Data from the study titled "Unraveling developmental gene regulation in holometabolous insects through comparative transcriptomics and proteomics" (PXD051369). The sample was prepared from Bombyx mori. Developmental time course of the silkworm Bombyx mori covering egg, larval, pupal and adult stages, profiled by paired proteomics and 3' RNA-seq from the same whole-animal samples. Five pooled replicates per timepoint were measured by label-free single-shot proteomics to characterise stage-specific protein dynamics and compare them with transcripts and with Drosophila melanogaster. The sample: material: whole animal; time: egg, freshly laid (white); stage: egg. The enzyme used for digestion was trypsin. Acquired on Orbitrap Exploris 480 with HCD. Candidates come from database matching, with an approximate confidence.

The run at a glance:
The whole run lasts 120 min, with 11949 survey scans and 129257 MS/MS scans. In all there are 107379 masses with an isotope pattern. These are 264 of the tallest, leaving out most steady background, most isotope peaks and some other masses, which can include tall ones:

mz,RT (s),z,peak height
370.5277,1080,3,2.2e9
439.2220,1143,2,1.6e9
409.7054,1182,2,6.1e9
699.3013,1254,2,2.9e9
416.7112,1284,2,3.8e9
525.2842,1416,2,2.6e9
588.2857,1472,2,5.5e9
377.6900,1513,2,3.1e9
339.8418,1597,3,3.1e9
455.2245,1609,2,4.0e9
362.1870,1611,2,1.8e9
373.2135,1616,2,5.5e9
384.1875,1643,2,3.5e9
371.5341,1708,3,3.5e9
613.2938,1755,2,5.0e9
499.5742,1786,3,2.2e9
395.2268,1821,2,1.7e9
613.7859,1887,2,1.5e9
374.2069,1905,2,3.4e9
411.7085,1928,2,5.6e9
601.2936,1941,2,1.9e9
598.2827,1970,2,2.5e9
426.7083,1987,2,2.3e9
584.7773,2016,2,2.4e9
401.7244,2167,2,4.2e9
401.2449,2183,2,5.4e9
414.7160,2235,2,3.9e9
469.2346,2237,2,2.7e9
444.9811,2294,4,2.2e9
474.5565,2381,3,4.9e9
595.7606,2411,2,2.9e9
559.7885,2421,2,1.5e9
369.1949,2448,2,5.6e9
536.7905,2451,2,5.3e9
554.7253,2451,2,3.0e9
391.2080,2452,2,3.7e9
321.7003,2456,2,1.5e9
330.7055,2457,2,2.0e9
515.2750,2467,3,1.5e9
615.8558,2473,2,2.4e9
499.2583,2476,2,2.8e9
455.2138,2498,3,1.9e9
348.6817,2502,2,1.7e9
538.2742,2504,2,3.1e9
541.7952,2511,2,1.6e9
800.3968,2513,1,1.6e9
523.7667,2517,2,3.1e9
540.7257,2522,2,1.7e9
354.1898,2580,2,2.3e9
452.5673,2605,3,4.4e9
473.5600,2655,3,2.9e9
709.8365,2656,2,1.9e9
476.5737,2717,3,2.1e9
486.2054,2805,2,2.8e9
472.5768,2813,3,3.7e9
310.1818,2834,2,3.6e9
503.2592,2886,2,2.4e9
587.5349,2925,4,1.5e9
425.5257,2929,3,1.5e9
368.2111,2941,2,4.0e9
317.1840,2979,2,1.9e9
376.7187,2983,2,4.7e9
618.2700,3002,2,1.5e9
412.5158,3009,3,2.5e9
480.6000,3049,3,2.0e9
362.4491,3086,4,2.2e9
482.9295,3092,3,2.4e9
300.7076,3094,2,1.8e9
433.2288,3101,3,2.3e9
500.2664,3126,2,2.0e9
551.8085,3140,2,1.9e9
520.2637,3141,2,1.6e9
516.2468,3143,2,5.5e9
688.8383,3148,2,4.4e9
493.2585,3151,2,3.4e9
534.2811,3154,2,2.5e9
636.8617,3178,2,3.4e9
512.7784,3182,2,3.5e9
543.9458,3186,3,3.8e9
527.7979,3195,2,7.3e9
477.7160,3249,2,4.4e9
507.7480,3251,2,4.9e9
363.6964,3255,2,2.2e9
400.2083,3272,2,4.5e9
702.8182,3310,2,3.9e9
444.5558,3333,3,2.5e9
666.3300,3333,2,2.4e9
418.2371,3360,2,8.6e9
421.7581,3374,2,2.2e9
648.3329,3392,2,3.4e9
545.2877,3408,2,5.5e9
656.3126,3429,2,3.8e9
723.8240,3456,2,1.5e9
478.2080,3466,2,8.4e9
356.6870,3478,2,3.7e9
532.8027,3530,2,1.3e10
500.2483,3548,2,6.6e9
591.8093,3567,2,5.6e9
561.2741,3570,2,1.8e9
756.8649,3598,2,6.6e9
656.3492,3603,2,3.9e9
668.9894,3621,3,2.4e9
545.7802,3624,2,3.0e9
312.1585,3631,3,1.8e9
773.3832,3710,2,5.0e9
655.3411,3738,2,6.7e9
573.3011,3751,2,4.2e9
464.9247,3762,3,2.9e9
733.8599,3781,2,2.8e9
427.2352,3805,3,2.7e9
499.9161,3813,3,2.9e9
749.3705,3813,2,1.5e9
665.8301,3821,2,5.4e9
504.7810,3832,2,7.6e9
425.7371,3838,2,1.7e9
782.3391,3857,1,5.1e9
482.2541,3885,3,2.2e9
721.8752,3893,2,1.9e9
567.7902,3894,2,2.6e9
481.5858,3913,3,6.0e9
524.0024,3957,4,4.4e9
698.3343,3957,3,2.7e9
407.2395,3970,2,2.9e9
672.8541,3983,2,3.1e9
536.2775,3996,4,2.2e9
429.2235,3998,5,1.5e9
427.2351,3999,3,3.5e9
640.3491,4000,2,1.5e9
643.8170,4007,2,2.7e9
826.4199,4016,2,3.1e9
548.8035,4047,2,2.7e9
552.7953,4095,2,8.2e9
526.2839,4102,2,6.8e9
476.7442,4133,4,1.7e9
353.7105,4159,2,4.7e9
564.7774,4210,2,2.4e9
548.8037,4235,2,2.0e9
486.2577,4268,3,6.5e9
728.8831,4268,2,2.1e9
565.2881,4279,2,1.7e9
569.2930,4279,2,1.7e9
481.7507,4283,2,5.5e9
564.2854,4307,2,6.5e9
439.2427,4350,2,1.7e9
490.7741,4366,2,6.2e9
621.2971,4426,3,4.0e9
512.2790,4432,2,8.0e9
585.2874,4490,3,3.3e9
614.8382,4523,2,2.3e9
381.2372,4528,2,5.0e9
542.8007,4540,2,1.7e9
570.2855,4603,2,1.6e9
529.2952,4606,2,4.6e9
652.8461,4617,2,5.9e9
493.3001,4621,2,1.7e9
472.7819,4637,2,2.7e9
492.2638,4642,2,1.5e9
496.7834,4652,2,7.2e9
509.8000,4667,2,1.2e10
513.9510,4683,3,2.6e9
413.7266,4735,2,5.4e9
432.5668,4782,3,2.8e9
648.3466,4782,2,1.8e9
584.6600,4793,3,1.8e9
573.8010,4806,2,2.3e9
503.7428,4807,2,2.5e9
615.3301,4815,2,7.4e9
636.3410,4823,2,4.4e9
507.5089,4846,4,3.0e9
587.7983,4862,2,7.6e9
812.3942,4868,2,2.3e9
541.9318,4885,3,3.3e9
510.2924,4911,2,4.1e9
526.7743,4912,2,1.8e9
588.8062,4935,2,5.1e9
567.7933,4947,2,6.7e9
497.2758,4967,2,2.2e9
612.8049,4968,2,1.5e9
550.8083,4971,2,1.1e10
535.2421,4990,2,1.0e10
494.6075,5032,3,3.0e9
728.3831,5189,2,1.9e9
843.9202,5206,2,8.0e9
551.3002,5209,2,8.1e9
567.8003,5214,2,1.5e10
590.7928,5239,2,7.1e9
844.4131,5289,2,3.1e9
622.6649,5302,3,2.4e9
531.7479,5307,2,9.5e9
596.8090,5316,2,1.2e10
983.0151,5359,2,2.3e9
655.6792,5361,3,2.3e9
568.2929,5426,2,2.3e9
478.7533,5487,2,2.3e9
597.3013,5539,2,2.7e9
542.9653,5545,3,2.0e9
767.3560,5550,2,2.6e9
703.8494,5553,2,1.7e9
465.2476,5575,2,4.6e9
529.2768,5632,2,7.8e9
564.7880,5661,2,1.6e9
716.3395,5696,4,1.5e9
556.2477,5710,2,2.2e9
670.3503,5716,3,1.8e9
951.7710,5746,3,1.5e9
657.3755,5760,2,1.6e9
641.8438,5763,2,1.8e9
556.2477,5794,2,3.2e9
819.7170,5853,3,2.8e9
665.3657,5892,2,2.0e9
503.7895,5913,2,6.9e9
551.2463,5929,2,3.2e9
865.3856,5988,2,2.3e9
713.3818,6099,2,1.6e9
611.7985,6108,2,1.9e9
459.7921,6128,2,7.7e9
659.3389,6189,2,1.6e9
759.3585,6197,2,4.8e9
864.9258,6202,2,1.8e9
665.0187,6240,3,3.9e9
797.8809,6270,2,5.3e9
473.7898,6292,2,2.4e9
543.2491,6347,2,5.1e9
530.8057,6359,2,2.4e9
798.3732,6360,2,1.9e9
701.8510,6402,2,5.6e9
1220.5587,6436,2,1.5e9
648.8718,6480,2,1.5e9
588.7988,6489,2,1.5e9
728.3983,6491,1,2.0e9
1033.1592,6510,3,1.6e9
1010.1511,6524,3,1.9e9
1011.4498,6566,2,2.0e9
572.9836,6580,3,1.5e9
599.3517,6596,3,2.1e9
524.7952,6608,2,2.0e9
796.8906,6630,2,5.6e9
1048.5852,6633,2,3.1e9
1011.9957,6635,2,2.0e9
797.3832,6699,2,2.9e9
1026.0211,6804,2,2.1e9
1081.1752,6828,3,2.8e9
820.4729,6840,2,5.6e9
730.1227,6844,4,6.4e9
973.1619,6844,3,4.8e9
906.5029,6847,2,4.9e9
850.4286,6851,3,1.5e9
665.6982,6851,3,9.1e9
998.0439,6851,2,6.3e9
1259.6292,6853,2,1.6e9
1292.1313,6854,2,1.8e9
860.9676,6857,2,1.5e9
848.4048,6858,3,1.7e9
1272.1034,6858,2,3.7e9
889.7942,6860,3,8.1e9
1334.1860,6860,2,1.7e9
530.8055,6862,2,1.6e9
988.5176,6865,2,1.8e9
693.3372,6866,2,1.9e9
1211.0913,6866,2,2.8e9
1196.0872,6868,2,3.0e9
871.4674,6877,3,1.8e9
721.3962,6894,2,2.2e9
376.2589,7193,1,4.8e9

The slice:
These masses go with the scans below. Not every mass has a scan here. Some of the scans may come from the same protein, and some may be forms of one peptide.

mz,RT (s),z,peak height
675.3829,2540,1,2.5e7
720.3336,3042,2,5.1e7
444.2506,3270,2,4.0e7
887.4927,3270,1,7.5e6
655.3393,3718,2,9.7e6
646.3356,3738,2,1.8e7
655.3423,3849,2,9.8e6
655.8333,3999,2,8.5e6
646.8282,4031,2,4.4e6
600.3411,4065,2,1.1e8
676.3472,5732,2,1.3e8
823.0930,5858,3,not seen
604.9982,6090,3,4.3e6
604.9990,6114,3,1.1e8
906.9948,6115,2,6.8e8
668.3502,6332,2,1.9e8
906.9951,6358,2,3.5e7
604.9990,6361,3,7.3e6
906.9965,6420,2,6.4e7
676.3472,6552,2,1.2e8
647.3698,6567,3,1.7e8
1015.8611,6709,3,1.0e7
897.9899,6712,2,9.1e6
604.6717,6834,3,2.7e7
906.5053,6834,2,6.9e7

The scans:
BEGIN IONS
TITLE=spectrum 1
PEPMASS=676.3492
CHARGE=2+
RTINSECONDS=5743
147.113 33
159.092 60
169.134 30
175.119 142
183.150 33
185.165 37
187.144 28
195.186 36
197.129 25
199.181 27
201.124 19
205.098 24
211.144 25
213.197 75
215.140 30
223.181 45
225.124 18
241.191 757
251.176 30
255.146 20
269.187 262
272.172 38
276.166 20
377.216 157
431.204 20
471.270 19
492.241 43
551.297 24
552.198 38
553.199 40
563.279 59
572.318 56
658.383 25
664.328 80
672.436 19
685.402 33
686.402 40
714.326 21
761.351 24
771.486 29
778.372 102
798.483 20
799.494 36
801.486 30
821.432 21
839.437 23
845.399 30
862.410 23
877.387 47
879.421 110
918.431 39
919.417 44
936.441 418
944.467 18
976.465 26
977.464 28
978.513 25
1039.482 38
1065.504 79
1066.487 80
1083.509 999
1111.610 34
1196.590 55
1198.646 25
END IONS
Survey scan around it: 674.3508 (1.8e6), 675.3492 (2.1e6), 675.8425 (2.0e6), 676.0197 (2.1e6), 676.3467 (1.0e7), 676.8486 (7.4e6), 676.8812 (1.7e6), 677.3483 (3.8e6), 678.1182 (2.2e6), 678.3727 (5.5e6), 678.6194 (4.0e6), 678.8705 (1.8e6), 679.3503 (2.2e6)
Best match: [Acetyl]-IIFGTNTADTTR - fair, 80%
Fragment matches: {"1083.51": "y10+", "241.19": "a2+", "936.44": "y9+", "269.19": "b2+", "377.22": "y3+", "175.12": "y1+", "879.42": "y8+", "778.37": "y7+", "1066.49": "y10-NH3+", "664.33": "y6+", "1065.50": "y10-H2O+", "563.28": "y5+", "1196.59": "y11+", "919.42": "y9-NH3+", "492.24": "y4+", "918.43": "y9-H2O+", "251.18": "b2-H2O+", "205.10": "int. FG", "761.35": "y7-NH3+", "276.17": "y2+", "431.20": "y8-H2O++"}

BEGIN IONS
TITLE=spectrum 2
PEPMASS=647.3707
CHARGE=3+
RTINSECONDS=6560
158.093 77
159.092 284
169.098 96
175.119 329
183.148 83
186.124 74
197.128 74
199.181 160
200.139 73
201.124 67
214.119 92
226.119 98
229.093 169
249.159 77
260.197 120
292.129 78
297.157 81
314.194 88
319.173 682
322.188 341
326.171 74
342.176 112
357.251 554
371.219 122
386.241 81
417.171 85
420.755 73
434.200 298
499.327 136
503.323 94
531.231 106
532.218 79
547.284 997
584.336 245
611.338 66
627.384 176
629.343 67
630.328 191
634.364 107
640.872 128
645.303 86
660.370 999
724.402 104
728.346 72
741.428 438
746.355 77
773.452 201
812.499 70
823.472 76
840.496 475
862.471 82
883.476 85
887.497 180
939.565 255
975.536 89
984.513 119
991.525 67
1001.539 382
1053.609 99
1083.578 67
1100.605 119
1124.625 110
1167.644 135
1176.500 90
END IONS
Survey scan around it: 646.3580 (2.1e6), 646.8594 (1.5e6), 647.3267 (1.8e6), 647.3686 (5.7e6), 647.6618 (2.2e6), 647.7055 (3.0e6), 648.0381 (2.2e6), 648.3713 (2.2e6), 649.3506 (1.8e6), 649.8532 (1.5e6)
Best match: KGSIIQNVVNNLIIDGSR - firm, 99%
Fragment matches: {"660.37": "y6+", "547.28": "y5+", "319.17": "y3+", "840.50": "b8+", "741.43": "b7+", "1001.54": "y9+", "175.12": "y1+", "434.20": "y4+", "939.57": "b9+", "773.45": "y7+", "887.50": "y8+", "627.38": "b6+", "229.09": "int. NN", "499.33": "b5+", "1167.64": "b11+", "640.87": "b12++", "371.22": "b7++", "984.51": "y9-NH3+", "1100.61": "y10+", "342.18": "int. QNV", "724.40": "b7-NH3+", "1053.61": "b10+", "169.10": "b2-NH3+", "214.12": "int. NV", "314.19": "b6++", "417.17": "y4-NH3+", "386.24": "b4+", "158.09": "y1-NH3+", "823.47": "b8-NH3+", "186.12": "b2+", "420.76": "b8++", "812.50": "a8+", "201.12": "int. SI", "1083.58": "y10-NH3+"}

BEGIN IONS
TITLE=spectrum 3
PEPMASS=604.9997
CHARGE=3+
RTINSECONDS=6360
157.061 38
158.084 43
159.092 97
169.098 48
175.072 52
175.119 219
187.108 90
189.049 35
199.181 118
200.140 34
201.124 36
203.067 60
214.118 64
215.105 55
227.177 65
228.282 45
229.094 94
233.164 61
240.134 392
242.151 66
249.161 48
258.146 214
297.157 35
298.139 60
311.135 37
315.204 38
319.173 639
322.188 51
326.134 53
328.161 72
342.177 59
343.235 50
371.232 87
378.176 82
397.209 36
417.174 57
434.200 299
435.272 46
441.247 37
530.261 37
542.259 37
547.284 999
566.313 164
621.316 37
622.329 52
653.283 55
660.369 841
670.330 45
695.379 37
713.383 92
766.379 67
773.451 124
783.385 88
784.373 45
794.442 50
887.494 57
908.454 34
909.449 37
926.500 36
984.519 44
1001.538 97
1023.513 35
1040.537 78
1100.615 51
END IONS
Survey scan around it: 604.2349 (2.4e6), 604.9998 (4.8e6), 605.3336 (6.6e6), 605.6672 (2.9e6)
Against scan 2, the neutral mass is about 127.11 Da lighter. Recurring here: that scan's y3+, y4+, y5+, y6+, y7+, y8+, y9+ and y10+. Moved by the same mass: scan 2's b8+ to 713.38 (b7+ here), b10+ to 926.50 (b9+ here), b11+ to 1040.54 (b10+ here).
Best match: GSIIQN[Deamidated]VVNNLIIDGSR - good, 85%; else GSIIQ[Deamidated]NVVNNLIIDGSR - speculative, 15%
The site of the modification is ambiguous.
Fragment matches for the leading candidate: {"547.28": "y5+", "660.37": "y6+", "319.17": "y3+", "240.13": "b3-H2O+", "434.20": "y4+", "175.12": "y1+", "258.15": "b3+", "773.45": "y7+", "199.18": "int. II-CO", "1001.54": "y9+", "229.09": "int. NN", "713.38": "b7+", "187.11": "int. N[Deamidated]V-CO", "371.23": "b4+", "1040.54": "b10+", "328.16": "int. VNN", "242.15": "int. IQ", "227.18": "int. II", "214.12": "int. VN", "342.18": "int. NNL", "887.49": "y8+", "417.17": "y4-NH3+", "215.11": "int. N[Deamidated]V", "1100.62": "y10+", "794.44": "b8-H2O+", "343.24": "a4+", "984.52": "y9-NH3+", "530.26": "y5-NH3+", "695.38": "b7-H2O+", "441.25": "int. VNNL", "926.50": "b9+", "201.12": "int. SI", "1023.51": "b10-NH3+"}

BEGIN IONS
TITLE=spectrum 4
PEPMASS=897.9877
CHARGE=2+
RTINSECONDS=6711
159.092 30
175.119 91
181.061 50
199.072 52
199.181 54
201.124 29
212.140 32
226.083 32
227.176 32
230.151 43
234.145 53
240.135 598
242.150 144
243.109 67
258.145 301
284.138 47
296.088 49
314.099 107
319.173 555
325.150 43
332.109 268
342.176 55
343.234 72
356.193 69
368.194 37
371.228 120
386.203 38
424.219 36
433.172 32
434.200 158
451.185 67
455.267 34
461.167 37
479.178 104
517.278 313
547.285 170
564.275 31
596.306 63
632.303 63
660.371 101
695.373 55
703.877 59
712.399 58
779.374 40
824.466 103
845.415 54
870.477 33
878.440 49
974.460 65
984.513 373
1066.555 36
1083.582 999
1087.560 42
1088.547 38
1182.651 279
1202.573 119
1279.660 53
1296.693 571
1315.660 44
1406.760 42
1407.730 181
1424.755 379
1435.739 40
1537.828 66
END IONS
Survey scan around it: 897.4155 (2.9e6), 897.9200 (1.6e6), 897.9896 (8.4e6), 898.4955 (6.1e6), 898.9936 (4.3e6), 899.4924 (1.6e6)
Best match: GSIIQNVVNN[Ammonia-loss]LIIDGSR - tentative, 50%; else GSIIQNVVN[Ammonia-loss]NLIIDGSR - speculative, 25%
The site of the modification is ambiguous.
Fragment matches for the leading candidate: {"1083.58": "y10+", "240.14": "b3-H2O+", "1296.69": "y12+", "319.17": "y3+", "1424.76": "y13+", "984.51": "y9+", "258.15": "b3+", "1182.65": "y11+", "1407.73": "y13-NH3+", "547.29": "y5+", "434.20": "y4+", "242.15": "int. IQ", "371.23": "b4+", "660.37": "y6+", "175.12": "y1+", "343.23": "a4+", "356.19": "int. IQN", "243.11": "int. QN", "1537.83": "y14+", "596.31": "b6-NH3+", "703.88": "y13-H2O++", "712.40": "b7+", "695.37": "b7-NH3+", "342.18": "int. QNV", "199.18": "int. II-CO", "1279.66": "y12-NH3+", "325.15": "int. NN[Ammonia-loss]L", "230.15": "a3+", "424.22": "int. VNN[Ammonia-loss]L", "1066.56": "y10-NH3+", "870.48": "y8+", "227.18": "int. II", "201.12": "int. SI"}

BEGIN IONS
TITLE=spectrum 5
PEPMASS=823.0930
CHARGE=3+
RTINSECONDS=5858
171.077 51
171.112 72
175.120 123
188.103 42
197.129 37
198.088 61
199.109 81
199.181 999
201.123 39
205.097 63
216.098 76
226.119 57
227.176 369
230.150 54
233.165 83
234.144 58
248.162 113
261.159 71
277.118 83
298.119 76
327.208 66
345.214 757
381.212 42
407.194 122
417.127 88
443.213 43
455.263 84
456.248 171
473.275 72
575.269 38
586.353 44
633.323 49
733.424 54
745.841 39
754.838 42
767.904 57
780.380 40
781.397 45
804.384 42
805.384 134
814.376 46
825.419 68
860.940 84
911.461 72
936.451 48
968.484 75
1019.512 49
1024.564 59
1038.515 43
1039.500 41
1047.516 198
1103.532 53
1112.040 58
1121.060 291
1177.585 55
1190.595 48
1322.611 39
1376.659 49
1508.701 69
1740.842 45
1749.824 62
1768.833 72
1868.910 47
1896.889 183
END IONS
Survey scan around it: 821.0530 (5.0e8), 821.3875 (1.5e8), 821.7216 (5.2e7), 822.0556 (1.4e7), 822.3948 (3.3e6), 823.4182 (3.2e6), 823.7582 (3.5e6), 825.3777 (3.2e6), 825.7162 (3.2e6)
Best match: IIFGTNTADTTREQWFLQPTK - firm, 99%
Fragment matches: {"199.18": "a2+", "345.21": "y3+", "227.18": "b2+", "1121.06": "y19++", "1047.52": "y18++", "456.25": "y4-NH3+", "248.16": "y2+", "455.26": "y4-H2O+", "860.94": "y14++", "233.17": "int. IF-CO", "199.11": "int. PT", "216.10": "int. TN", "968.48": "y16++", "171.11": "int. PT-CO", "911.46": "y15++", "473.28": "y4+", "261.16": "int. IF", "825.42": "y13++", "205.10": "int. FG", "198.09": "int. TN-H2O", "1112.04": "y19-H2O++", "226.12": "int. QP", "767.90": "y12++", "1177.59": "y20++", "230.15": "y2-H2O+", "733.42": "y6+", "586.35": "y5+", "1038.52": "y18-H2O++", "188.10": "int. TN-CO"}

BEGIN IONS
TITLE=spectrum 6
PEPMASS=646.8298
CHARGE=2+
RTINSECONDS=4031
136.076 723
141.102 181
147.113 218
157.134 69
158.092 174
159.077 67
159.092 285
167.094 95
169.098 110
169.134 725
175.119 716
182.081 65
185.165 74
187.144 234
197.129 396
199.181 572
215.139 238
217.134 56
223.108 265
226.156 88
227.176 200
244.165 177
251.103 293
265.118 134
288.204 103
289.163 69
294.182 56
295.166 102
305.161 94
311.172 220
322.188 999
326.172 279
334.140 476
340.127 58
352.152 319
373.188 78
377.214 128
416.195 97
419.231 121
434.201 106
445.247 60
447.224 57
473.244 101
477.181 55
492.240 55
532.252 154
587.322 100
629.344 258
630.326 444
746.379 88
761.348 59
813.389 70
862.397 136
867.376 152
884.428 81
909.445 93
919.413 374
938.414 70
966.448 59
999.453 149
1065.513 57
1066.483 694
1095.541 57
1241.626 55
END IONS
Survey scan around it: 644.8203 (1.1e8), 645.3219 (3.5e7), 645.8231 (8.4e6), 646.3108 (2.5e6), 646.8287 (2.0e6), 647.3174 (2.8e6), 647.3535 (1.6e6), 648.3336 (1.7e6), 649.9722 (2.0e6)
Best match: IIFGTN[Ammonia-loss]TADTTR - fair, 70%
Fragment matches: {"175.12": "y1+", "1066.48": "y10+", "199.18": "a2+", "919.41": "y9+", "227.18": "b2+", "158.09": "y1-NH3+", "862.40": "y8+", "377.21": "y3+", "419.23": "int. IFGT", "761.35": "y7+", "492.24": "y4+"}

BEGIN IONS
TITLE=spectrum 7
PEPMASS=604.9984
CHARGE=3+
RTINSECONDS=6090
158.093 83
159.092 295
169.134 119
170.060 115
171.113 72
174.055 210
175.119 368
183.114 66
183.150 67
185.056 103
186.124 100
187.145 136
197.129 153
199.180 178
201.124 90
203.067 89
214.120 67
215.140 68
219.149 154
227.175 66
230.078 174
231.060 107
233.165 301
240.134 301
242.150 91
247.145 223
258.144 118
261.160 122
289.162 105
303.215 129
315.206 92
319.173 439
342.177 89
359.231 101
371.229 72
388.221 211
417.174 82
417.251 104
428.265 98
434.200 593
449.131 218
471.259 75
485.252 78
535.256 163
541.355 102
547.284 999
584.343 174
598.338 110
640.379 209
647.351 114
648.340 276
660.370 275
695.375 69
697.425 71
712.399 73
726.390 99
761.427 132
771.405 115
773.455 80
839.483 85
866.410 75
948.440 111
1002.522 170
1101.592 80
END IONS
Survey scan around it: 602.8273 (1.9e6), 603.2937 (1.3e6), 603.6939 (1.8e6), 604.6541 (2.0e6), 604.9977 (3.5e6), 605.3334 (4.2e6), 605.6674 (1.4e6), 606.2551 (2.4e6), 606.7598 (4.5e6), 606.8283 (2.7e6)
Same precursor as scan 3, but 5 min earlier. A modification may sit on another residue here, which would move the fragments between the two sites. The peaks in common include that scan's b3+, b4+, y1+, y3+, y4+, y5+, y6+ and y7+.
Best match: GSIIQNVVN[Deamidated]NLIIDGSR - tentative, 55%; else GSIIQNVVNN[Deamidated]LIIDGSR - tentative, 40%
The site of the modification is ambiguous.
Fragment matches for the leading candidate: {"547.28": "y5+", "434.20": "y4+", "319.17": "y3+", "175.12": "y1+", "240.13": "b3-H2O+", "660.37": "y6+", "1002.52": "y9+", "258.14": "b3+", "342.18": "int. QNV", "158.09": "y1-NH3+", "417.17": "y4-NH3+", "773.46": "y7+", "1101.59": "y10+", "712.40": "b7+", "371.23": "b4+", "695.38": "b7-NH3+"}

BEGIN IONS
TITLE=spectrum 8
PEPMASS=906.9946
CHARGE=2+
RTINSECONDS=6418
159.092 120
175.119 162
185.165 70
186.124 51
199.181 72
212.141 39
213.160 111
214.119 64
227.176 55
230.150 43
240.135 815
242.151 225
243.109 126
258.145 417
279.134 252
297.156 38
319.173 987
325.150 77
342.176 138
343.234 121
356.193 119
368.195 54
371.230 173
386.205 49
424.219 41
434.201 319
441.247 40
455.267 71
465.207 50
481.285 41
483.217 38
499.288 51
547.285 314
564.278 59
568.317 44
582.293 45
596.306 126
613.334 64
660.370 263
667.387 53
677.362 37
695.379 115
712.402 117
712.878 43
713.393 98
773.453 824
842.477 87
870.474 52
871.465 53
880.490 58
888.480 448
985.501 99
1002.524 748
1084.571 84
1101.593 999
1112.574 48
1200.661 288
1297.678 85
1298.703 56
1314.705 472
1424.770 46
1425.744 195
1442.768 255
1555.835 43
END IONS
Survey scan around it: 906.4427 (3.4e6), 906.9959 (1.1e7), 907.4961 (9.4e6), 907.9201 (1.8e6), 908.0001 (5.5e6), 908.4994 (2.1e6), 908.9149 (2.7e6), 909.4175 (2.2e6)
The same neutral mass as scan 3, in a different charge state. A modification may sit on another residue here, which would move the fragments between the two sites. Shared peaks include scan 3's b3+, b4+, y1+, y3+, y4+, y5+, y6+ and y7+.
Best match: GSIIQNVVNN[Deamidated]LIIDGSR - firm, 99%
Fragment matches: {"1101.59": "y10+", "319.17": "y3+", "773.45": "y7+", "240.14": "b3-H2O+", "1002.52": "y9+", "1314.71": "y12+", "888.48": "y8+", "258.15": "b3+", "434.20": "y4+", "547.29": "y5+", "1200.66": "y11+", "660.37": "y6+", "1442.77": "y13+", "242.15": "int. IQ", "1425.74": "y13-NH3+", "371.23": "b4+", "175.12": "y1+", "342.18": "int. QNV", "596.31": "b6-NH3+", "243.11": "int. QN", "343.23": "a4+", "356.19": "int. IQN", "712.40": "b7+", "695.38": "b7-NH3+", "985.50": "y9-NH3+", "1297.68": "y12-NH3+", "1084.57": "y10-NH3+", "199.18": "int. II-CO", "613.33": "b6+", "214.12": "int. NV", "227.18": "int. II", "870.47": "y8-H2O+", "186.12": "int. NV-CO", "499.29": "b5+", "230.15": "a3+", "712.88": "y13-H2O++", "1555.84": "y14+", "441.25": "int. QNVV"}

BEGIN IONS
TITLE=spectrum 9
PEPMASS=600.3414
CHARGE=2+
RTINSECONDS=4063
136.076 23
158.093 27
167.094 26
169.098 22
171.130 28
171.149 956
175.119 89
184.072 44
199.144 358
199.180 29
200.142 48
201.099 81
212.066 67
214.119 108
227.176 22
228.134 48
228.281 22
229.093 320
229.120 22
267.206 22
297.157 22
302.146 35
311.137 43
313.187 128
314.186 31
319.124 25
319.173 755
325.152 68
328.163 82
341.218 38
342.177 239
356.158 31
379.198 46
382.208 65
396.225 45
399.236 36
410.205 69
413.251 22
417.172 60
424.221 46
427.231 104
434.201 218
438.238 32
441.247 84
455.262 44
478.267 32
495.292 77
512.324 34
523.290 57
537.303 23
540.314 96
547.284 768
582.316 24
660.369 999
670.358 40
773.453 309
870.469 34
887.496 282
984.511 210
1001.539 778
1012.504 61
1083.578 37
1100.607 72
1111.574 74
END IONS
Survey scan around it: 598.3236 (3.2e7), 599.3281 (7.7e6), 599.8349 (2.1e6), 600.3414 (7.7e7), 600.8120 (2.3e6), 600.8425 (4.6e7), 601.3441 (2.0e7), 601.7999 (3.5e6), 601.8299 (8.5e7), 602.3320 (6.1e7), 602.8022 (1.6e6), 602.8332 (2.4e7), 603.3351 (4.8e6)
Against scan 2, the neutral mass is about 740.42 Da lighter. Shared peaks include scan 2's y3+, y4+, y5+, y6+, y7+, y8+, y9+ and y10+. Moved by the same mass: scan 2's b9+ to 199.14 (b2+ here), b10+ to 313.19 (b3+ here), b11+ to 427.23 (b4+ here).
Best match: VVNNLIIDGSR - firm, 99%
Fragment matches: {"660.37": "y6+", "171.15": "a2+", "1001.54": "y9+", "547.28": "y5+", "319.17": "y3+", "199.14": "b2+", "229.09": "int. NN", "773.45": "y7+", "887.50": "y8+", "342.18": "int. NNL", "434.20": "y4+", "984.51": "y9-NH3+", "313.19": "b3+", "214.12": "int. VN", "427.23": "b4+", "540.31": "b5+", "175.12": "y1+", "441.25": "int. VNNL", "328.16": "int. VNN", "201.10": "int. NN-CO", "1100.61": "y10+", "410.21": "b4-NH3+", "417.17": "y4-NH3+", "523.29": "b5-NH3+", "200.14": "int. NL-CO", "228.13": "int. NL", "455.26": "int. NNLI", "341.22": "int. NLI", "1083.58": "y10-NH3+", "399.24": "a4+", "302.15": "y3-NH3+", "870.47": "y8-NH3+", "199.18": "int. LI-CO", "158.09": "y1-NH3+", "227.18": "int. LI", "229.12": "int. ID"}

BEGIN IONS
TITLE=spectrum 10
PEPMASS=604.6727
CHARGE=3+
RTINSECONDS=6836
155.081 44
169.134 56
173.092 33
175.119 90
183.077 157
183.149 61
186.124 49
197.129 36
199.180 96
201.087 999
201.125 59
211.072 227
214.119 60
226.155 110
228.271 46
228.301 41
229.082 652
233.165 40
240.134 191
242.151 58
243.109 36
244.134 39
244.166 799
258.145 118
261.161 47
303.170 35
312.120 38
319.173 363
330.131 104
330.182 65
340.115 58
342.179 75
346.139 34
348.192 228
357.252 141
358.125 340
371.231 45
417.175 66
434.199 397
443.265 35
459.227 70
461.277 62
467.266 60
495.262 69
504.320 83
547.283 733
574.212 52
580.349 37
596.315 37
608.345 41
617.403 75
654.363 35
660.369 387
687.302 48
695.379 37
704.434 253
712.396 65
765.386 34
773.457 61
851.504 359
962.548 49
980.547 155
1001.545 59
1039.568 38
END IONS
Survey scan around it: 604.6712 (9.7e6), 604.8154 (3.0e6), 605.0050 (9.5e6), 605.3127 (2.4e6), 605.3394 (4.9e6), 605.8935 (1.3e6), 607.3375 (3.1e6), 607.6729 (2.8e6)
Against scan 8, the neutral mass is about 0.98 Da lighter. Shared peaks include that scan's b4+, b7+, y1+, y3+, y4+, y5+, y6+ and y7+. Moved by the same mass: that scan's y9+ to 1001.55.
Best match: GSIIQNVVNNLIIDGSR - firm, 99%
Fragment matches: {"547.28": "y5+", "434.20": "y4+", "660.37": "y6+", "319.17": "y3+", "240.13": "b3-H2O+", "258.15": "b3+", "175.12": "y1+", "342.18": "int. QNV", "417.18": "y4-NH3+", "712.40": "b7+", "773.46": "y7+", "1001.55": "y9+", "371.23": "b4+", "695.38": "b7-NH3+"}

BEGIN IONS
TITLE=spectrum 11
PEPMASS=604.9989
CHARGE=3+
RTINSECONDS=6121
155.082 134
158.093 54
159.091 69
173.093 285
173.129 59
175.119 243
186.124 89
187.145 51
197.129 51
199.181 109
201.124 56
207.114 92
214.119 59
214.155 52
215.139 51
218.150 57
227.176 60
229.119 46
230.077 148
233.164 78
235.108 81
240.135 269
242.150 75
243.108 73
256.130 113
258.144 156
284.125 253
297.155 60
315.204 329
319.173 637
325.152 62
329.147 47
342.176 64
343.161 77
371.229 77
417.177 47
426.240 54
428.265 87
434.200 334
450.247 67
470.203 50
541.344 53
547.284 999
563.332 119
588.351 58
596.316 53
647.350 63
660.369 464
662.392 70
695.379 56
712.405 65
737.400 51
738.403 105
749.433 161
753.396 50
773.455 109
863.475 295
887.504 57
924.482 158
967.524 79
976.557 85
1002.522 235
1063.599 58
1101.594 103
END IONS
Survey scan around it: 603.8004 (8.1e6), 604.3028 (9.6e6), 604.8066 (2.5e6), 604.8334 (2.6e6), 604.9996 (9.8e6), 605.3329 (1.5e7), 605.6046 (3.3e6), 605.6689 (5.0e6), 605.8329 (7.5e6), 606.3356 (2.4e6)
Same neutral mass as scan 8, in a different charge state, but 5 min earlier. A modification may sit on another residue here, which would move the fragments between the two sites. Shared peaks include that scan's y1+, y3+, y4+, y5+, y6+, y7+, y9+ and y10+.
Best match: GSIIQNVVN[Deamidated]NLIIDGSR - good, 85%; else GSIIQNVVNN[Deamidated]LIIDGSR - speculative, 10%
The site of the modification is ambiguous.
Fragment matches for the leading candidate: {"547.28": "y5+", "319.17": "y3+", "660.37": "y6+", "434.20": "y4+", "240.14": "b3-H2O+", "175.12": "y1+", "1002.52": "y9+", "258.14": "b3+", "230.08": "int. N[Deamidated]N", "773.46": "y7+", "199.18": "int. II-CO", "1101.59": "y10+", "186.12": "int. NV-CO", "343.16": "int. N[Deamidated]NL", "371.23": "b4+", "242.15": "int. IQ", "243.11": "int. QN", "712.41": "b7+", "342.18": "int. QNV", "227.18": "int. II", "214.12": "int. NV", "173.13": "int. SI-CO", "887.50": "y8+", "201.12": "int. SI", "695.38": "b7-NH3+", "158.09": "y1-NH3+", "214.16": "int. IQ-CO", "329.15": "int. VN[Deamidated]N", "417.18": "y4-NH3+", "229.12": "int. ID"}

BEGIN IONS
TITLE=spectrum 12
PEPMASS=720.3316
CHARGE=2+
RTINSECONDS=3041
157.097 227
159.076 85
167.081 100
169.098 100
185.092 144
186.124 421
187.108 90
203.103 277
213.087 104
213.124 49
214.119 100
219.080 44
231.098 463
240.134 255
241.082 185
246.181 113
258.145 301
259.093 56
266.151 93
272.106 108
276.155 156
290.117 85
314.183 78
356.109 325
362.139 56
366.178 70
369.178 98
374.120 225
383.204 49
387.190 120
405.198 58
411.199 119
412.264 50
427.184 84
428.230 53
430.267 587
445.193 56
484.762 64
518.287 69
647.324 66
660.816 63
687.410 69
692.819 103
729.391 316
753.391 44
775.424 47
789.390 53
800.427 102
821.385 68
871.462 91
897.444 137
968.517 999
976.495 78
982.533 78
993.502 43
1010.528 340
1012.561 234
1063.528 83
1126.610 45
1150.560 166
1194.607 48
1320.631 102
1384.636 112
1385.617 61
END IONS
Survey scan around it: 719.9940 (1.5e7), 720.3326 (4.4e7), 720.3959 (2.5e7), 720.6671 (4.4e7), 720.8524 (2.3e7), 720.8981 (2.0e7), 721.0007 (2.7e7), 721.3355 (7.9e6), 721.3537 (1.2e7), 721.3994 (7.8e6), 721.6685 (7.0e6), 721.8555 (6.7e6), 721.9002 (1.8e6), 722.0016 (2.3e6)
Best match: ASMSSSNKELEEK - good, 90%
Fragment matches: {"258.15": "y2-H2O+", "1150.56": "y10+", "276.16": "y2+", "387.19": "y3-H2O+", "272.11": "b3-H2O+", "159.08": "b2+", "290.12": "b3+", "1063.53": "y9+", "976.50": "y8+", "518.29": "y4+", "647.32": "y5+", "405.20": "y3+", "775.42": "y6+"}

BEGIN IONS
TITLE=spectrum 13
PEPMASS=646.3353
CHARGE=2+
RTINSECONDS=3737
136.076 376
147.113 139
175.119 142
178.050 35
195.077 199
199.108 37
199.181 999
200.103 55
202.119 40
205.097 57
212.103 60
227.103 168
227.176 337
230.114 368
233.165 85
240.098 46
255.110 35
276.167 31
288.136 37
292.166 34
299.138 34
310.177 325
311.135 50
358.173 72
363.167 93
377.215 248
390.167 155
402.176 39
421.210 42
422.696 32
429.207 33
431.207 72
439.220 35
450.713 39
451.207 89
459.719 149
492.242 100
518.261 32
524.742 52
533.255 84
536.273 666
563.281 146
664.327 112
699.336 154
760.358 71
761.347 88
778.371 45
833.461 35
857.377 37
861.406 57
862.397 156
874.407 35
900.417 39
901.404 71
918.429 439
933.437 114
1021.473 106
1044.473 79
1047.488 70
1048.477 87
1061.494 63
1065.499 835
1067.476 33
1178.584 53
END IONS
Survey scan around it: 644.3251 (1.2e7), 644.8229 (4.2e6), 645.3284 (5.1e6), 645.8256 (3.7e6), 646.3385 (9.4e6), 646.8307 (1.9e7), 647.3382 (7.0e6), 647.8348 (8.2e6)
Compared with scan 5, the neutral mass is about 1175.60 Da lighter. The peaks in common include that scan's b2+. Moved by the same mass, divided by the ion's charge: that scan's y18++ to 459.72 (y9++ here), y19++ to 533.26 (y10++ here).
Best match: IIFGT[Dehydrated]NTADTTR - good, 90%
Fragment matches: {"199.18": "a2+", "1065.50": "y10+", "918.43": "y9+", "227.18": "b2+", "377.22": "y3+", "459.72": "y9++", "563.28": "y5+", "175.12": "y1+", "664.33": "y6+", "492.24": "y4+", "451.21": "y9-NH3++", "761.35": "y7-NH3+", "1048.48": "y10-NH3+", "533.26": "y10++", "431.21": "y8++", "760.36": "y7-H2O+", "901.40": "y9-NH3+", "1047.49": "y10-H2O+", "861.41": "y8+", "205.10": "int. FG", "1178.58": "y11+", "524.74": "y10-NH3++", "778.37": "y7+", "450.71": "y9-H2O++", "402.18": "int. FGT[Dehydrated]N", "900.42": "y9-H2O+", "288.14": "int. FGT[Dehydrated]", "255.11": "int. GT[Dehydrated]N", "422.70": "y8-NH3++", "276.17": "y2+"}

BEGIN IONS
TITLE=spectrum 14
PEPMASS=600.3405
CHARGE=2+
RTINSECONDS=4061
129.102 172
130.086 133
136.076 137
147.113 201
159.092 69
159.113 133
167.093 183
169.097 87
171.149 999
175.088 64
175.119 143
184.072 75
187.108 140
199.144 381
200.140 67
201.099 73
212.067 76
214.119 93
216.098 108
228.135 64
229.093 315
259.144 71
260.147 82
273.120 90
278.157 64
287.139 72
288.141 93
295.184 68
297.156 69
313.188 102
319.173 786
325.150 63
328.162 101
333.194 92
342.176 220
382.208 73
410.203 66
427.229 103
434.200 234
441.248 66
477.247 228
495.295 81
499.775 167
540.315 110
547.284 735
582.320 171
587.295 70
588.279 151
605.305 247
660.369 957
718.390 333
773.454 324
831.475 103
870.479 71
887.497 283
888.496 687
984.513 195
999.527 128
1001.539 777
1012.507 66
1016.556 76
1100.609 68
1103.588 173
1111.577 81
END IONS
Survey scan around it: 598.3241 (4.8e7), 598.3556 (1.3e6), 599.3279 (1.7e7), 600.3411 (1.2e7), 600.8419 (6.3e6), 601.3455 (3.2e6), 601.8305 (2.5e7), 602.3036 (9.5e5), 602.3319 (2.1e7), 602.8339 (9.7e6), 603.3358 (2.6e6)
Same precursor as scan 9 and at about the same time. The peaks in common include that scan's y3+, y4+, y5+, y6+, y7+, y8+, y9+ and y10+.
Best match: VVNNLIIDGSR - firm, 99%
Fragment matches: {"171.15": "a2+", "660.37": "y6+", "319.17": "y3+", "1001.54": "y9+", "547.28": "y5+", "199.14": "b2+", "773.45": "y7+", "229.09": "int. NN", "887.50": "y8+", "434.20": "y4+", "342.18": "int. NNL", "984.51": "y9-NH3+", "175.12": "y1+", "540.32": "b5+", "427.23": "b4+", "313.19": "b3+", "328.16": "int. VNN", "214.12": "int. VN", "201.10": "int. NN-CO", "1100.61": "y10+", "200.14": "int. NL-CO", "441.25": "int. VNNL", "410.20": "b4-NH3+", "228.14": "int. NL"}

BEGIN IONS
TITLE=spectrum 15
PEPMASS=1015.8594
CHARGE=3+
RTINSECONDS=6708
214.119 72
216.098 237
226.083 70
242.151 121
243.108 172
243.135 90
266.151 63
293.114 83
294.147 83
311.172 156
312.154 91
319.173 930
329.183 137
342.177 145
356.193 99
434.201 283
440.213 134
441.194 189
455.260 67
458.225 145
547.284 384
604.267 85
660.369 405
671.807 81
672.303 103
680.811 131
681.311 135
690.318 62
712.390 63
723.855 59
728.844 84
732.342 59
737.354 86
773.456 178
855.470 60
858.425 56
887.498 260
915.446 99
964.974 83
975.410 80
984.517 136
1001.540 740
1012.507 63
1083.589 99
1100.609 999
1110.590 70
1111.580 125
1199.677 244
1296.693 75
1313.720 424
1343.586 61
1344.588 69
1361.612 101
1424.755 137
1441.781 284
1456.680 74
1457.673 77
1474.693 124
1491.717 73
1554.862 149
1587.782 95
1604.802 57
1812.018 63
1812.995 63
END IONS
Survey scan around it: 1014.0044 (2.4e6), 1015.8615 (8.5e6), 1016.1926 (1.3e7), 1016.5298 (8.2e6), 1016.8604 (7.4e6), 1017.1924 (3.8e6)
Against scan 2, this peptide measures about 1105.47 Da heavier. The peaks in common include scan 2's y3+, y4+, y5+, y6+, y7+, y8+, y9+ and y10+. Shifted by that mass: scan 2's b4+ to 1491.72 (b13+ here), b5+ to 1604.80 (b14+ here).
Best match: QSLEYENQGK[Carbamidomethyl]GSIIQNVVNNLIIDGSR - fair, 75%
Fragment matches: {"1100.61": "y10+", "319.17": "y3+", "1001.54": "y9+", "1313.72": "y12+", "660.37": "y6+", "547.28": "y5+", "1441.78": "y13+", "434.20": "y4+", "887.50": "y8+", "1199.68": "y11+", "216.10": "b2+", "773.46": "y7+", "243.11": "int. NQ", "311.17": "b3-H2O+", "1554.86": "y14+", "342.18": "int. QNV", "458.23": "b4+", "1424.76": "y13-NH3+", "329.18": "b3+", "984.52": "y9-NH3+", "681.31": "b12-H2O++ isotope", "440.21": "b4-H2O+", "680.81": "b12-H2O++", "1474.69": "b13-NH3+", "242.15": "int. IQ", "1361.61": "b12-NH3+", "1083.59": "y10-NH3+", "356.19": "int. IQN", "915.45": "b16-NH3++", "1587.78": "b14-NH3+", "312.15": "b3-NH3+", "243.14": "int. LE", "737.35": "b13-H2O++", "604.27": "b5-NH3+", "293.11": "int. EY", "964.97": "b17-NH3++", "975.41": "b8-NH3+", "1296.69": "y12-NH3+", "1491.72": "b13+", "214.12": "int. NV", "455.26": "int. IQNV", "1812.02": "y17+", "712.39": "y13-H2O++", "1604.80": "b14+", "858.43": "b15-NH3++"}

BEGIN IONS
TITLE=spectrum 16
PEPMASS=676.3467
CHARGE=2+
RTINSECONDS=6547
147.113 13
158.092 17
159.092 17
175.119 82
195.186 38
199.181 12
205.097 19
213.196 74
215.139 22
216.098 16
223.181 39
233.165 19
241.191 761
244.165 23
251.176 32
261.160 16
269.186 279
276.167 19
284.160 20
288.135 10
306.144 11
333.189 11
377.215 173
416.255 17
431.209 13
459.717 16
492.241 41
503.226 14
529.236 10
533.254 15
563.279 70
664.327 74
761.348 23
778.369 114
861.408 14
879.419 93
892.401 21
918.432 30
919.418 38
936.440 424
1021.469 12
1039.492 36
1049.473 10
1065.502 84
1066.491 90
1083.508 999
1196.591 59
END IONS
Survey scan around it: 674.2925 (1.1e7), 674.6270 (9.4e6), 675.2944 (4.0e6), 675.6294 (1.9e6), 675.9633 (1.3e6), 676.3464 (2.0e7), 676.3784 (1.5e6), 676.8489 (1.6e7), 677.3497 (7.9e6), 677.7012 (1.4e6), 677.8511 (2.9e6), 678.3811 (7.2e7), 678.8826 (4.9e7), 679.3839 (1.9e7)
Relative to scan 13, the neutral mass is about 60.02 Da heavier. The peaks in common include that scan's y1+, y2+, y3+, y4+, y5+, y6+ and y7+.
Best match: [Acetyl]-IIFGTNTADTTR - fair, 80%
Fragment matches: {"1083.51": "y10+", "241.19": "a2+", "936.44": "y9+", "269.19": "b2+", "377.22": "y3+", "778.37": "y7+", "879.42": "y8+", "1066.49": "y10-NH3+", "1065.50": "y10-H2O+", "175.12": "y1+", "664.33": "y6+", "563.28": "y5+", "1196.59": "y11+", "492.24": "y4+", "919.42": "y9-NH3+", "251.18": "b2-H2O+", "918.43": "y9-H2O+", "761.35": "y7-NH3+", "205.10": "int. FG", "276.17": "y2+", "233.17": "int. IF-CO", "416.26": "b3+", "158.09": "y1-NH3+", "261.16": "int. IF", "216.10": "int. TN", "459.72": "y9-H2O++", "533.25": "y10-H2O++", "861.41": "y8-H2O+", "431.21": "y8-H2O++", "306.14": "int. FGT", "288.14": "int. FGT-H2O"}

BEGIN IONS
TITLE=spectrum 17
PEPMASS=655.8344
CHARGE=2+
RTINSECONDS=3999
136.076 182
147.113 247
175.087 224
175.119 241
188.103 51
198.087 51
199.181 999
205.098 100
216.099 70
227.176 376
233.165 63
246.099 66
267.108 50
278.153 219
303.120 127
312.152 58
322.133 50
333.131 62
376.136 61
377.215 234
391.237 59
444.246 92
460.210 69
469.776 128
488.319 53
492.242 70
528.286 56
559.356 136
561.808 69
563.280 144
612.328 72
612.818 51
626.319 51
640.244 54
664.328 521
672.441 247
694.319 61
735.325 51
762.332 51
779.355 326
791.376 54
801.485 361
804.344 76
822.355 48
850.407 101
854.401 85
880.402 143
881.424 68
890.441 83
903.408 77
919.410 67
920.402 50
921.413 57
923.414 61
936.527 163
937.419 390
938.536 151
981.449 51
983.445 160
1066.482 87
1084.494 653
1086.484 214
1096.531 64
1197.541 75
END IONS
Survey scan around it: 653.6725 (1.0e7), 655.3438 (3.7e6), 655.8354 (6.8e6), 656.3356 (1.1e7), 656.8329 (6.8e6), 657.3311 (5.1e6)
Against scan 13, this peptide measures about 19.00 Da heavier. Shared peaks include that scan's b2+, y1+, y3+, y4+, y5+ and y6+. Moved by the same mass: scan 13's y8+ to 880.40, y9+ to 937.42, y10+ to 1084.49.
Best match: IIFGTN[Deamidated]TADTTR - firm, 99%
Fragment matches: {"199.18": "a2+", "1084.49": "y10+", "664.33": "y6+", "937.42": "y9+", "227.18": "b2+", "779.36": "y7+", "175.12": "y1+", "377.22": "y3+", "563.28": "y5+", "880.40": "y8+", "205.10": "int. FG", "1066.48": "y10-H2O+", "492.24": "y4+", "460.21": "y9-H2O++", "919.41": "y9-H2O+", "921.41": "y9-NH3+ isotope", "762.33": "y7-NH3+", "920.40": "y9-NH3+"}

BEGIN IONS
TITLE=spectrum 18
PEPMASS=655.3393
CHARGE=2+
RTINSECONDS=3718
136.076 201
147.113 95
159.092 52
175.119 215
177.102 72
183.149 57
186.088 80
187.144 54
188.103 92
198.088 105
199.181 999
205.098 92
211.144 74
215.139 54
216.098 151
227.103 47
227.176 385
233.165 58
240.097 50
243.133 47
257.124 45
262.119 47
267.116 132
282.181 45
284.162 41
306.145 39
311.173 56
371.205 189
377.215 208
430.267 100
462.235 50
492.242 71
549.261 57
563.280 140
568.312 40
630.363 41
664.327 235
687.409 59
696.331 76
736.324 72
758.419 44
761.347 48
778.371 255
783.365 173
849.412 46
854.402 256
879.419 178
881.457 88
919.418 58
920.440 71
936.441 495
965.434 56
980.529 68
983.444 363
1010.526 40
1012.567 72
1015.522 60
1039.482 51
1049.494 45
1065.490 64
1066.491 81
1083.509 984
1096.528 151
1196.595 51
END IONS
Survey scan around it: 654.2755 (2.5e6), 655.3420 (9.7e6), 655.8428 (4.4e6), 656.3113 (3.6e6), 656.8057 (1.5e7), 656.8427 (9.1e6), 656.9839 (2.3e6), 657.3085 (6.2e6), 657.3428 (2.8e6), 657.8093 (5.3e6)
Compared with scan 17, the neutral mass is about 0.99 Da lighter. Recurring here: that scan's b2+, y1+, y3+, y4+, y5+ and y6+. Shifted by that mass: scan 17's y7+ to 778.37, y8+ to 879.42, y9+ to 936.44, y10+ to 1083.51.
Best match: IIFGTNTADTTR - firm, 99%
Fragment matches: {"199.18": "a2+", "1083.51": "y10+", "936.44": "y9+", "227.18": "b2+", "778.37": "y7+", "664.33": "y6+", "175.12": "y1+", "377.22": "y3+", "879.42": "y8+", "563.28": "y5+", "205.10": "int. FG", "1066.49": "y10-NH3+", "177.10": "int. FG-CO", "492.24": "y4+", "1065.49": "y10-H2O+", "919.42": "y9-NH3+", "1196.60": "y11+", "761.35": "y7-NH3+", "306.15": "int. FGT"}
Another precursor seems to contribute: NTIEASFSSAER (2+, m/z 656.31): b2+ 216.10, y4+ 462.24, y5+ 549.26, y6+ 696.33, y7+ 783.37, y8+ 854.40, y9+ 983.44, y10+ 1096.53

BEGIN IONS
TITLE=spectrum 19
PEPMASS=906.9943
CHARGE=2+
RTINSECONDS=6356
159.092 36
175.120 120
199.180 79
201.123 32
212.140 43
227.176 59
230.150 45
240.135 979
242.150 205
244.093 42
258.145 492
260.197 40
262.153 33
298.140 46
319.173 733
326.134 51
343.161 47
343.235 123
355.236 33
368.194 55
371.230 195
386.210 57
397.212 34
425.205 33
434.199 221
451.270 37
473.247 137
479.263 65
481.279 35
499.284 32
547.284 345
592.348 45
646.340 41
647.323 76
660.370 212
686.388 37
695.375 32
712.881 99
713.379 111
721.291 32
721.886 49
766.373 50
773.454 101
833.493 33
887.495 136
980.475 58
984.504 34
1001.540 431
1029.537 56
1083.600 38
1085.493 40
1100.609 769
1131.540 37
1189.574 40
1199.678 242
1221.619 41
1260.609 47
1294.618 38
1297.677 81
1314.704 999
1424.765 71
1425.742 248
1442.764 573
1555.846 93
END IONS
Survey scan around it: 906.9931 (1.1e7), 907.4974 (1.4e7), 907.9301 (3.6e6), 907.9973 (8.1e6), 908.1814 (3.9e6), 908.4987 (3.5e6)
Same precursor as scan 8. A modification may sit on another residue here, which would move the fragments between the two sites. The peaks in common include that scan's y3+, y4+, y5+, y6+, y7+, y12+, y13+ and y14+.
Best match: GSIIQN[Deamidated]VVNNLIIDGSR - firm, 99%
Fragment matches: {"1314.70": "y12+", "240.14": "b3-H2O+", "1100.61": "y10+", "319.17": "y3+", "1442.76": "y13+", "258.15": "b3+", "1001.54": "y9+", "547.28": "y5+", "1425.74": "y13-NH3+", "1199.68": "y11+", "434.20": "y4+", "660.37": "y6+", "242.15": "int. IQ", "371.23": "b4+", "887.50": "y8+", "343.24": "a4+", "175.12": "y1+", "713.38": "b7+", "773.45": "y7+", "712.88": "y13-H2O++", "1555.85": "y14+", "1297.68": "y12-NH3+", "199.18": "int. II-CO", "1424.77": "y13-H2O+", "227.18": "int. II", "721.89": "y13++", "343.16": "int. QN[Deamidated]V", "230.15": "a3+", "244.09": "int. QN[Deamidated]", "481.28": "b5-H2O+", "355.24": "int. IIQ", "262.15": "y2+", "201.12": "int. SI", "499.28": "b5+", "695.38": "b7-H2O+"}

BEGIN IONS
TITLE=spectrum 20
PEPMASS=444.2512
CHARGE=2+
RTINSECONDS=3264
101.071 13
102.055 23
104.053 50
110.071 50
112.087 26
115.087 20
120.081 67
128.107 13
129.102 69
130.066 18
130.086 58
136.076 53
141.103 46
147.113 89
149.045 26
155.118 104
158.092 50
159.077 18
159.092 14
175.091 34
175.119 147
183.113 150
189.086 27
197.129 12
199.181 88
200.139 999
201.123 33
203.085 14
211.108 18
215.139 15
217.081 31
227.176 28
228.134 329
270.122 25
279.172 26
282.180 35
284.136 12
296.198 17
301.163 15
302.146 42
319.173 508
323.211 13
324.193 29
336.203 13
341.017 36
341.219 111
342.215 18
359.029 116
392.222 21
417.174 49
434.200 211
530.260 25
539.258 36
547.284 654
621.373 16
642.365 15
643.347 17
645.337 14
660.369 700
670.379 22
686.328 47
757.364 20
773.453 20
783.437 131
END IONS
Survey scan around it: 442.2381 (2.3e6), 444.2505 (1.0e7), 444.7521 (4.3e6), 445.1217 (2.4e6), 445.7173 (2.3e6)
Relative to scan 14, the neutral mass is about 312.18 Da lighter. The peaks in common include that scan's y1+, y3+, y4+, y5+, y6+ and y7+. Moved by the same mass: scan 14's b5+ to 228.13 (b2+ here).
Best match: NLIIDGSR - firm, 99%
Fragment matches: {"200.14": "a2+", "660.37": "y6+", "547.28": "y5+", "319.17": "y3+", "228.13": "b2+", "434.20": "y4+", "175.12": "y1+", "341.22": "b3+", "199.18": "int. LI-CO", "158.09": "y1-NH3+", "417.17": "y4-NH3+", "302.15": "y3-NH3+", "324.19": "b3-NH3+", "227.18": "int. LI", "112.09": "imm. R-NH3", "530.26": "y5-NH3+", "773.45": "y7+", "211.11": "b2-NH3+", "643.35": "y6-NH3+", "301.16": "y3-H2O+", "323.21": "b3-H2O+"}

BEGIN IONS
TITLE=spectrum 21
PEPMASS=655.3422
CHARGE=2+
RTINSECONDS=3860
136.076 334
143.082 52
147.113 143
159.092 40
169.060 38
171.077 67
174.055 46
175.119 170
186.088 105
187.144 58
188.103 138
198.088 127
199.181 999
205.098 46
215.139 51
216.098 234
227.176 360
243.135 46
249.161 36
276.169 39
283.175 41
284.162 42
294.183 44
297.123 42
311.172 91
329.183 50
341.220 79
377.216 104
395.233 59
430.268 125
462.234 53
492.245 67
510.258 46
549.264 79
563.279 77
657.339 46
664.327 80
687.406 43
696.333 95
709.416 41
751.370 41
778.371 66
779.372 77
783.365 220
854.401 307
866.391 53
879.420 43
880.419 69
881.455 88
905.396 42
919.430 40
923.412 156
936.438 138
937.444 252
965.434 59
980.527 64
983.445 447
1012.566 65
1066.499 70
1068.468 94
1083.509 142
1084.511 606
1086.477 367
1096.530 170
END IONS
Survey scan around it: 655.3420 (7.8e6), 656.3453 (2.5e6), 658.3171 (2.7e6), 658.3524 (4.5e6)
Same precursor as scan 18, but 2 min later. Shared peaks include that scan's y3+, y4+, y5+, y6+, y7+, y8+, y9+ and y10+.
Best match: IIFGTNTADTTR - firm, 99%
Fragment matches: {"199.18": "a2+", "227.18": "b2+", "175.12": "y1+", "1083.51": "y10+", "936.44": "y9+", "377.22": "y3+", "664.33": "y6+", "563.28": "y5+", "492.25": "y4+", "778.37": "y7+", "879.42": "y8+", "276.17": "y2+"}

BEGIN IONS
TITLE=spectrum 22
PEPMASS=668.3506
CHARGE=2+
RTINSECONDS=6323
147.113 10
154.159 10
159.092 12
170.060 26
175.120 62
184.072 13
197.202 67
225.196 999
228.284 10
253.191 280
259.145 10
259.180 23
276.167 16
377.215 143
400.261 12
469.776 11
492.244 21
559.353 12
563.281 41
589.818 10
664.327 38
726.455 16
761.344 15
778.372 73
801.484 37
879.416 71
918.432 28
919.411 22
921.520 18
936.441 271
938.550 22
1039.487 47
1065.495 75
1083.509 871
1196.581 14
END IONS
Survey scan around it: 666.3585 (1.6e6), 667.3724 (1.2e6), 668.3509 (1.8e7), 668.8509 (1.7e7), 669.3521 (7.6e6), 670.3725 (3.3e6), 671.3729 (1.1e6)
Against scan 21, the neutral mass is about 26.02 Da heavier. The peaks in common include that scan's y3+, y4+, y5+, y6+, y7+, y8+, y9+ and y10+. Moved by the same mass: that scan's b2+ to 253.19.
Best match: [Delta:H(2)C(2)]-IIFGTNTADTTR - fair, 80%
Fragment matches: {"225.20": "a2+", "1083.51": "y10+", "253.19": "b2+", "936.44": "y9+", "377.22": "y3+", "1065.50": "y10-H2O+", "778.37": "y7+", "879.42": "y8+", "175.12": "y1+", "563.28": "y5+", "664.33": "y6+", "918.43": "y9-H2O+", "919.41": "y9-NH3+", "492.24": "y4+", "276.17": "y2+", "761.34": "y7-NH3+", "400.26": "b3+"}

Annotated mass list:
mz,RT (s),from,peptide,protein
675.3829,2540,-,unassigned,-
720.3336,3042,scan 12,ASMSSSNKELEEK,Low molecular mass lipoprotein PBMHPC-21 (P09337)
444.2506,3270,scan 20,NLIIDGSR,Low molecular mass lipoprotein PBMHPC-21 (P09337)
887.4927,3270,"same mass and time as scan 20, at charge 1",NLIIDGSR,Low molecular mass lipoprotein PBMHPC-21 (P09337)
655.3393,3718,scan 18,IIFGTNTADTTR,Low molecular mass lipoprotein PBMHPC-21 (P09337)
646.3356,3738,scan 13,IIFGT[Dehydrated]NTADTTR,Low molecular mass lipoprotein PBMHPC-21 (P09337)
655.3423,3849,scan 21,IIFGTNTADTTR,Low molecular mass lipoprotein PBMHPC-21 (P09337)
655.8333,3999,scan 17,IIFGTN[Deamidated]TADTTR,Low molecular mass lipoprotein PBMHPC-21 (P09337)
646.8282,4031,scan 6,IIFGTN[Ammonia-loss]TADTTR (uncertain),"Low molecular mass lipoprotein PBMHPC-21 (P09337), if the peptide is right"
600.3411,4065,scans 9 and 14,VVNNLIIDGSR,Low molecular mass lipoprotein PBMHPC-21 (P09337)
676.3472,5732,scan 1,[Acetyl]-IIFGTNTADTTR (uncertain),"Low molecular mass lipoprotein PBMHPC-21 (P09337), if the peptide is right"
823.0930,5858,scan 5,IIFGTNTADTTREQWFLQPTK,Low molecular mass lipoprotein PBMHPC-21 (P09337)
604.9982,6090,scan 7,GSIIQNVVN[Deamidated]NLIIDGSR (site uncertain),Low molecular mass lipoprotein PBMHPC-21 (P09337)
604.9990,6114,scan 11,GSIIQNVVN[Deamidated]NLIIDGSR (site uncertain),Low molecular mass lipoprotein PBMHPC-21 (P09337)
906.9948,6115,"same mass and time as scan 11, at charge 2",GSIIQNVVN[Deamidated]NLIIDGSR (site uncertain),Low molecular mass lipoprotein PBMHPC-21 (P09337)
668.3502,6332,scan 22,[Delta:H(2)C(2)]-IIFGTNTADTTR (uncertain),"Low molecular mass lipoprotein PBMHPC-21 (P09337), if the peptide is right"
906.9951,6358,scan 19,GSIIQN[Deamidated]VVNNLIIDGSR,Low molecular mass lipoprotein PBMHPC-21 (P09337)
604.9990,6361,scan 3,GSIIQN[Deamidated]VVNNLIIDGSR (site uncertain),Low molecular mass lipoprotein PBMHPC-21 (P09337)
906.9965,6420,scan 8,GSIIQNVVNN[Deamidated]LIIDGSR,Low molecular mass lipoprotein PBMHPC-21 (P09337)
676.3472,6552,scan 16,[Acetyl]-IIFGTNTADTTR (uncertain),"Low molecular mass lipoprotein PBMHPC-21 (P09337), if the peptide is right"
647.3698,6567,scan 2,KGSIIQNVVNNLIIDGSR,Low molecular mass lipoprotein PBMHPC-21 (P09337)
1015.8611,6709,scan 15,QSLEYENQGK[Carbamidomethyl]GSIIQNVVNNLIIDGSR (uncertain),"Low molecular mass lipoprotein PBMHPC-21 (P09337), if the peptide is right"
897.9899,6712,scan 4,GSIIQNVVNN[Ammonia-loss]LIIDGSR (only a guess),"Low molecular mass lipoprotein PBMHPC-21 (P09337), if the peptide is right"
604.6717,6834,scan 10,GSIIQNVVNNLIIDGSR,Low molecular mass lipoprotein PBMHPC-21 (P09337)
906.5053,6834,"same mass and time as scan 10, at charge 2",GSIIQNVVNNLIIDGSR,Low molecular mass lipoprotein PBMHPC-21 (P09337)

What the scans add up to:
- Scans 2, 3, 5, 7, 8, 9, 10, 11, 12, 13, 14, 17, 18, 19, 20 and 21: 7 peptides of Low molecular mass lipoprotein PBMHPC-21 (P09337). These scans cover residues 24-36, 61-78 and 191-211 of its 251 residues. Scans 1, 4, 6, 15, 16 and 22 may belong here too.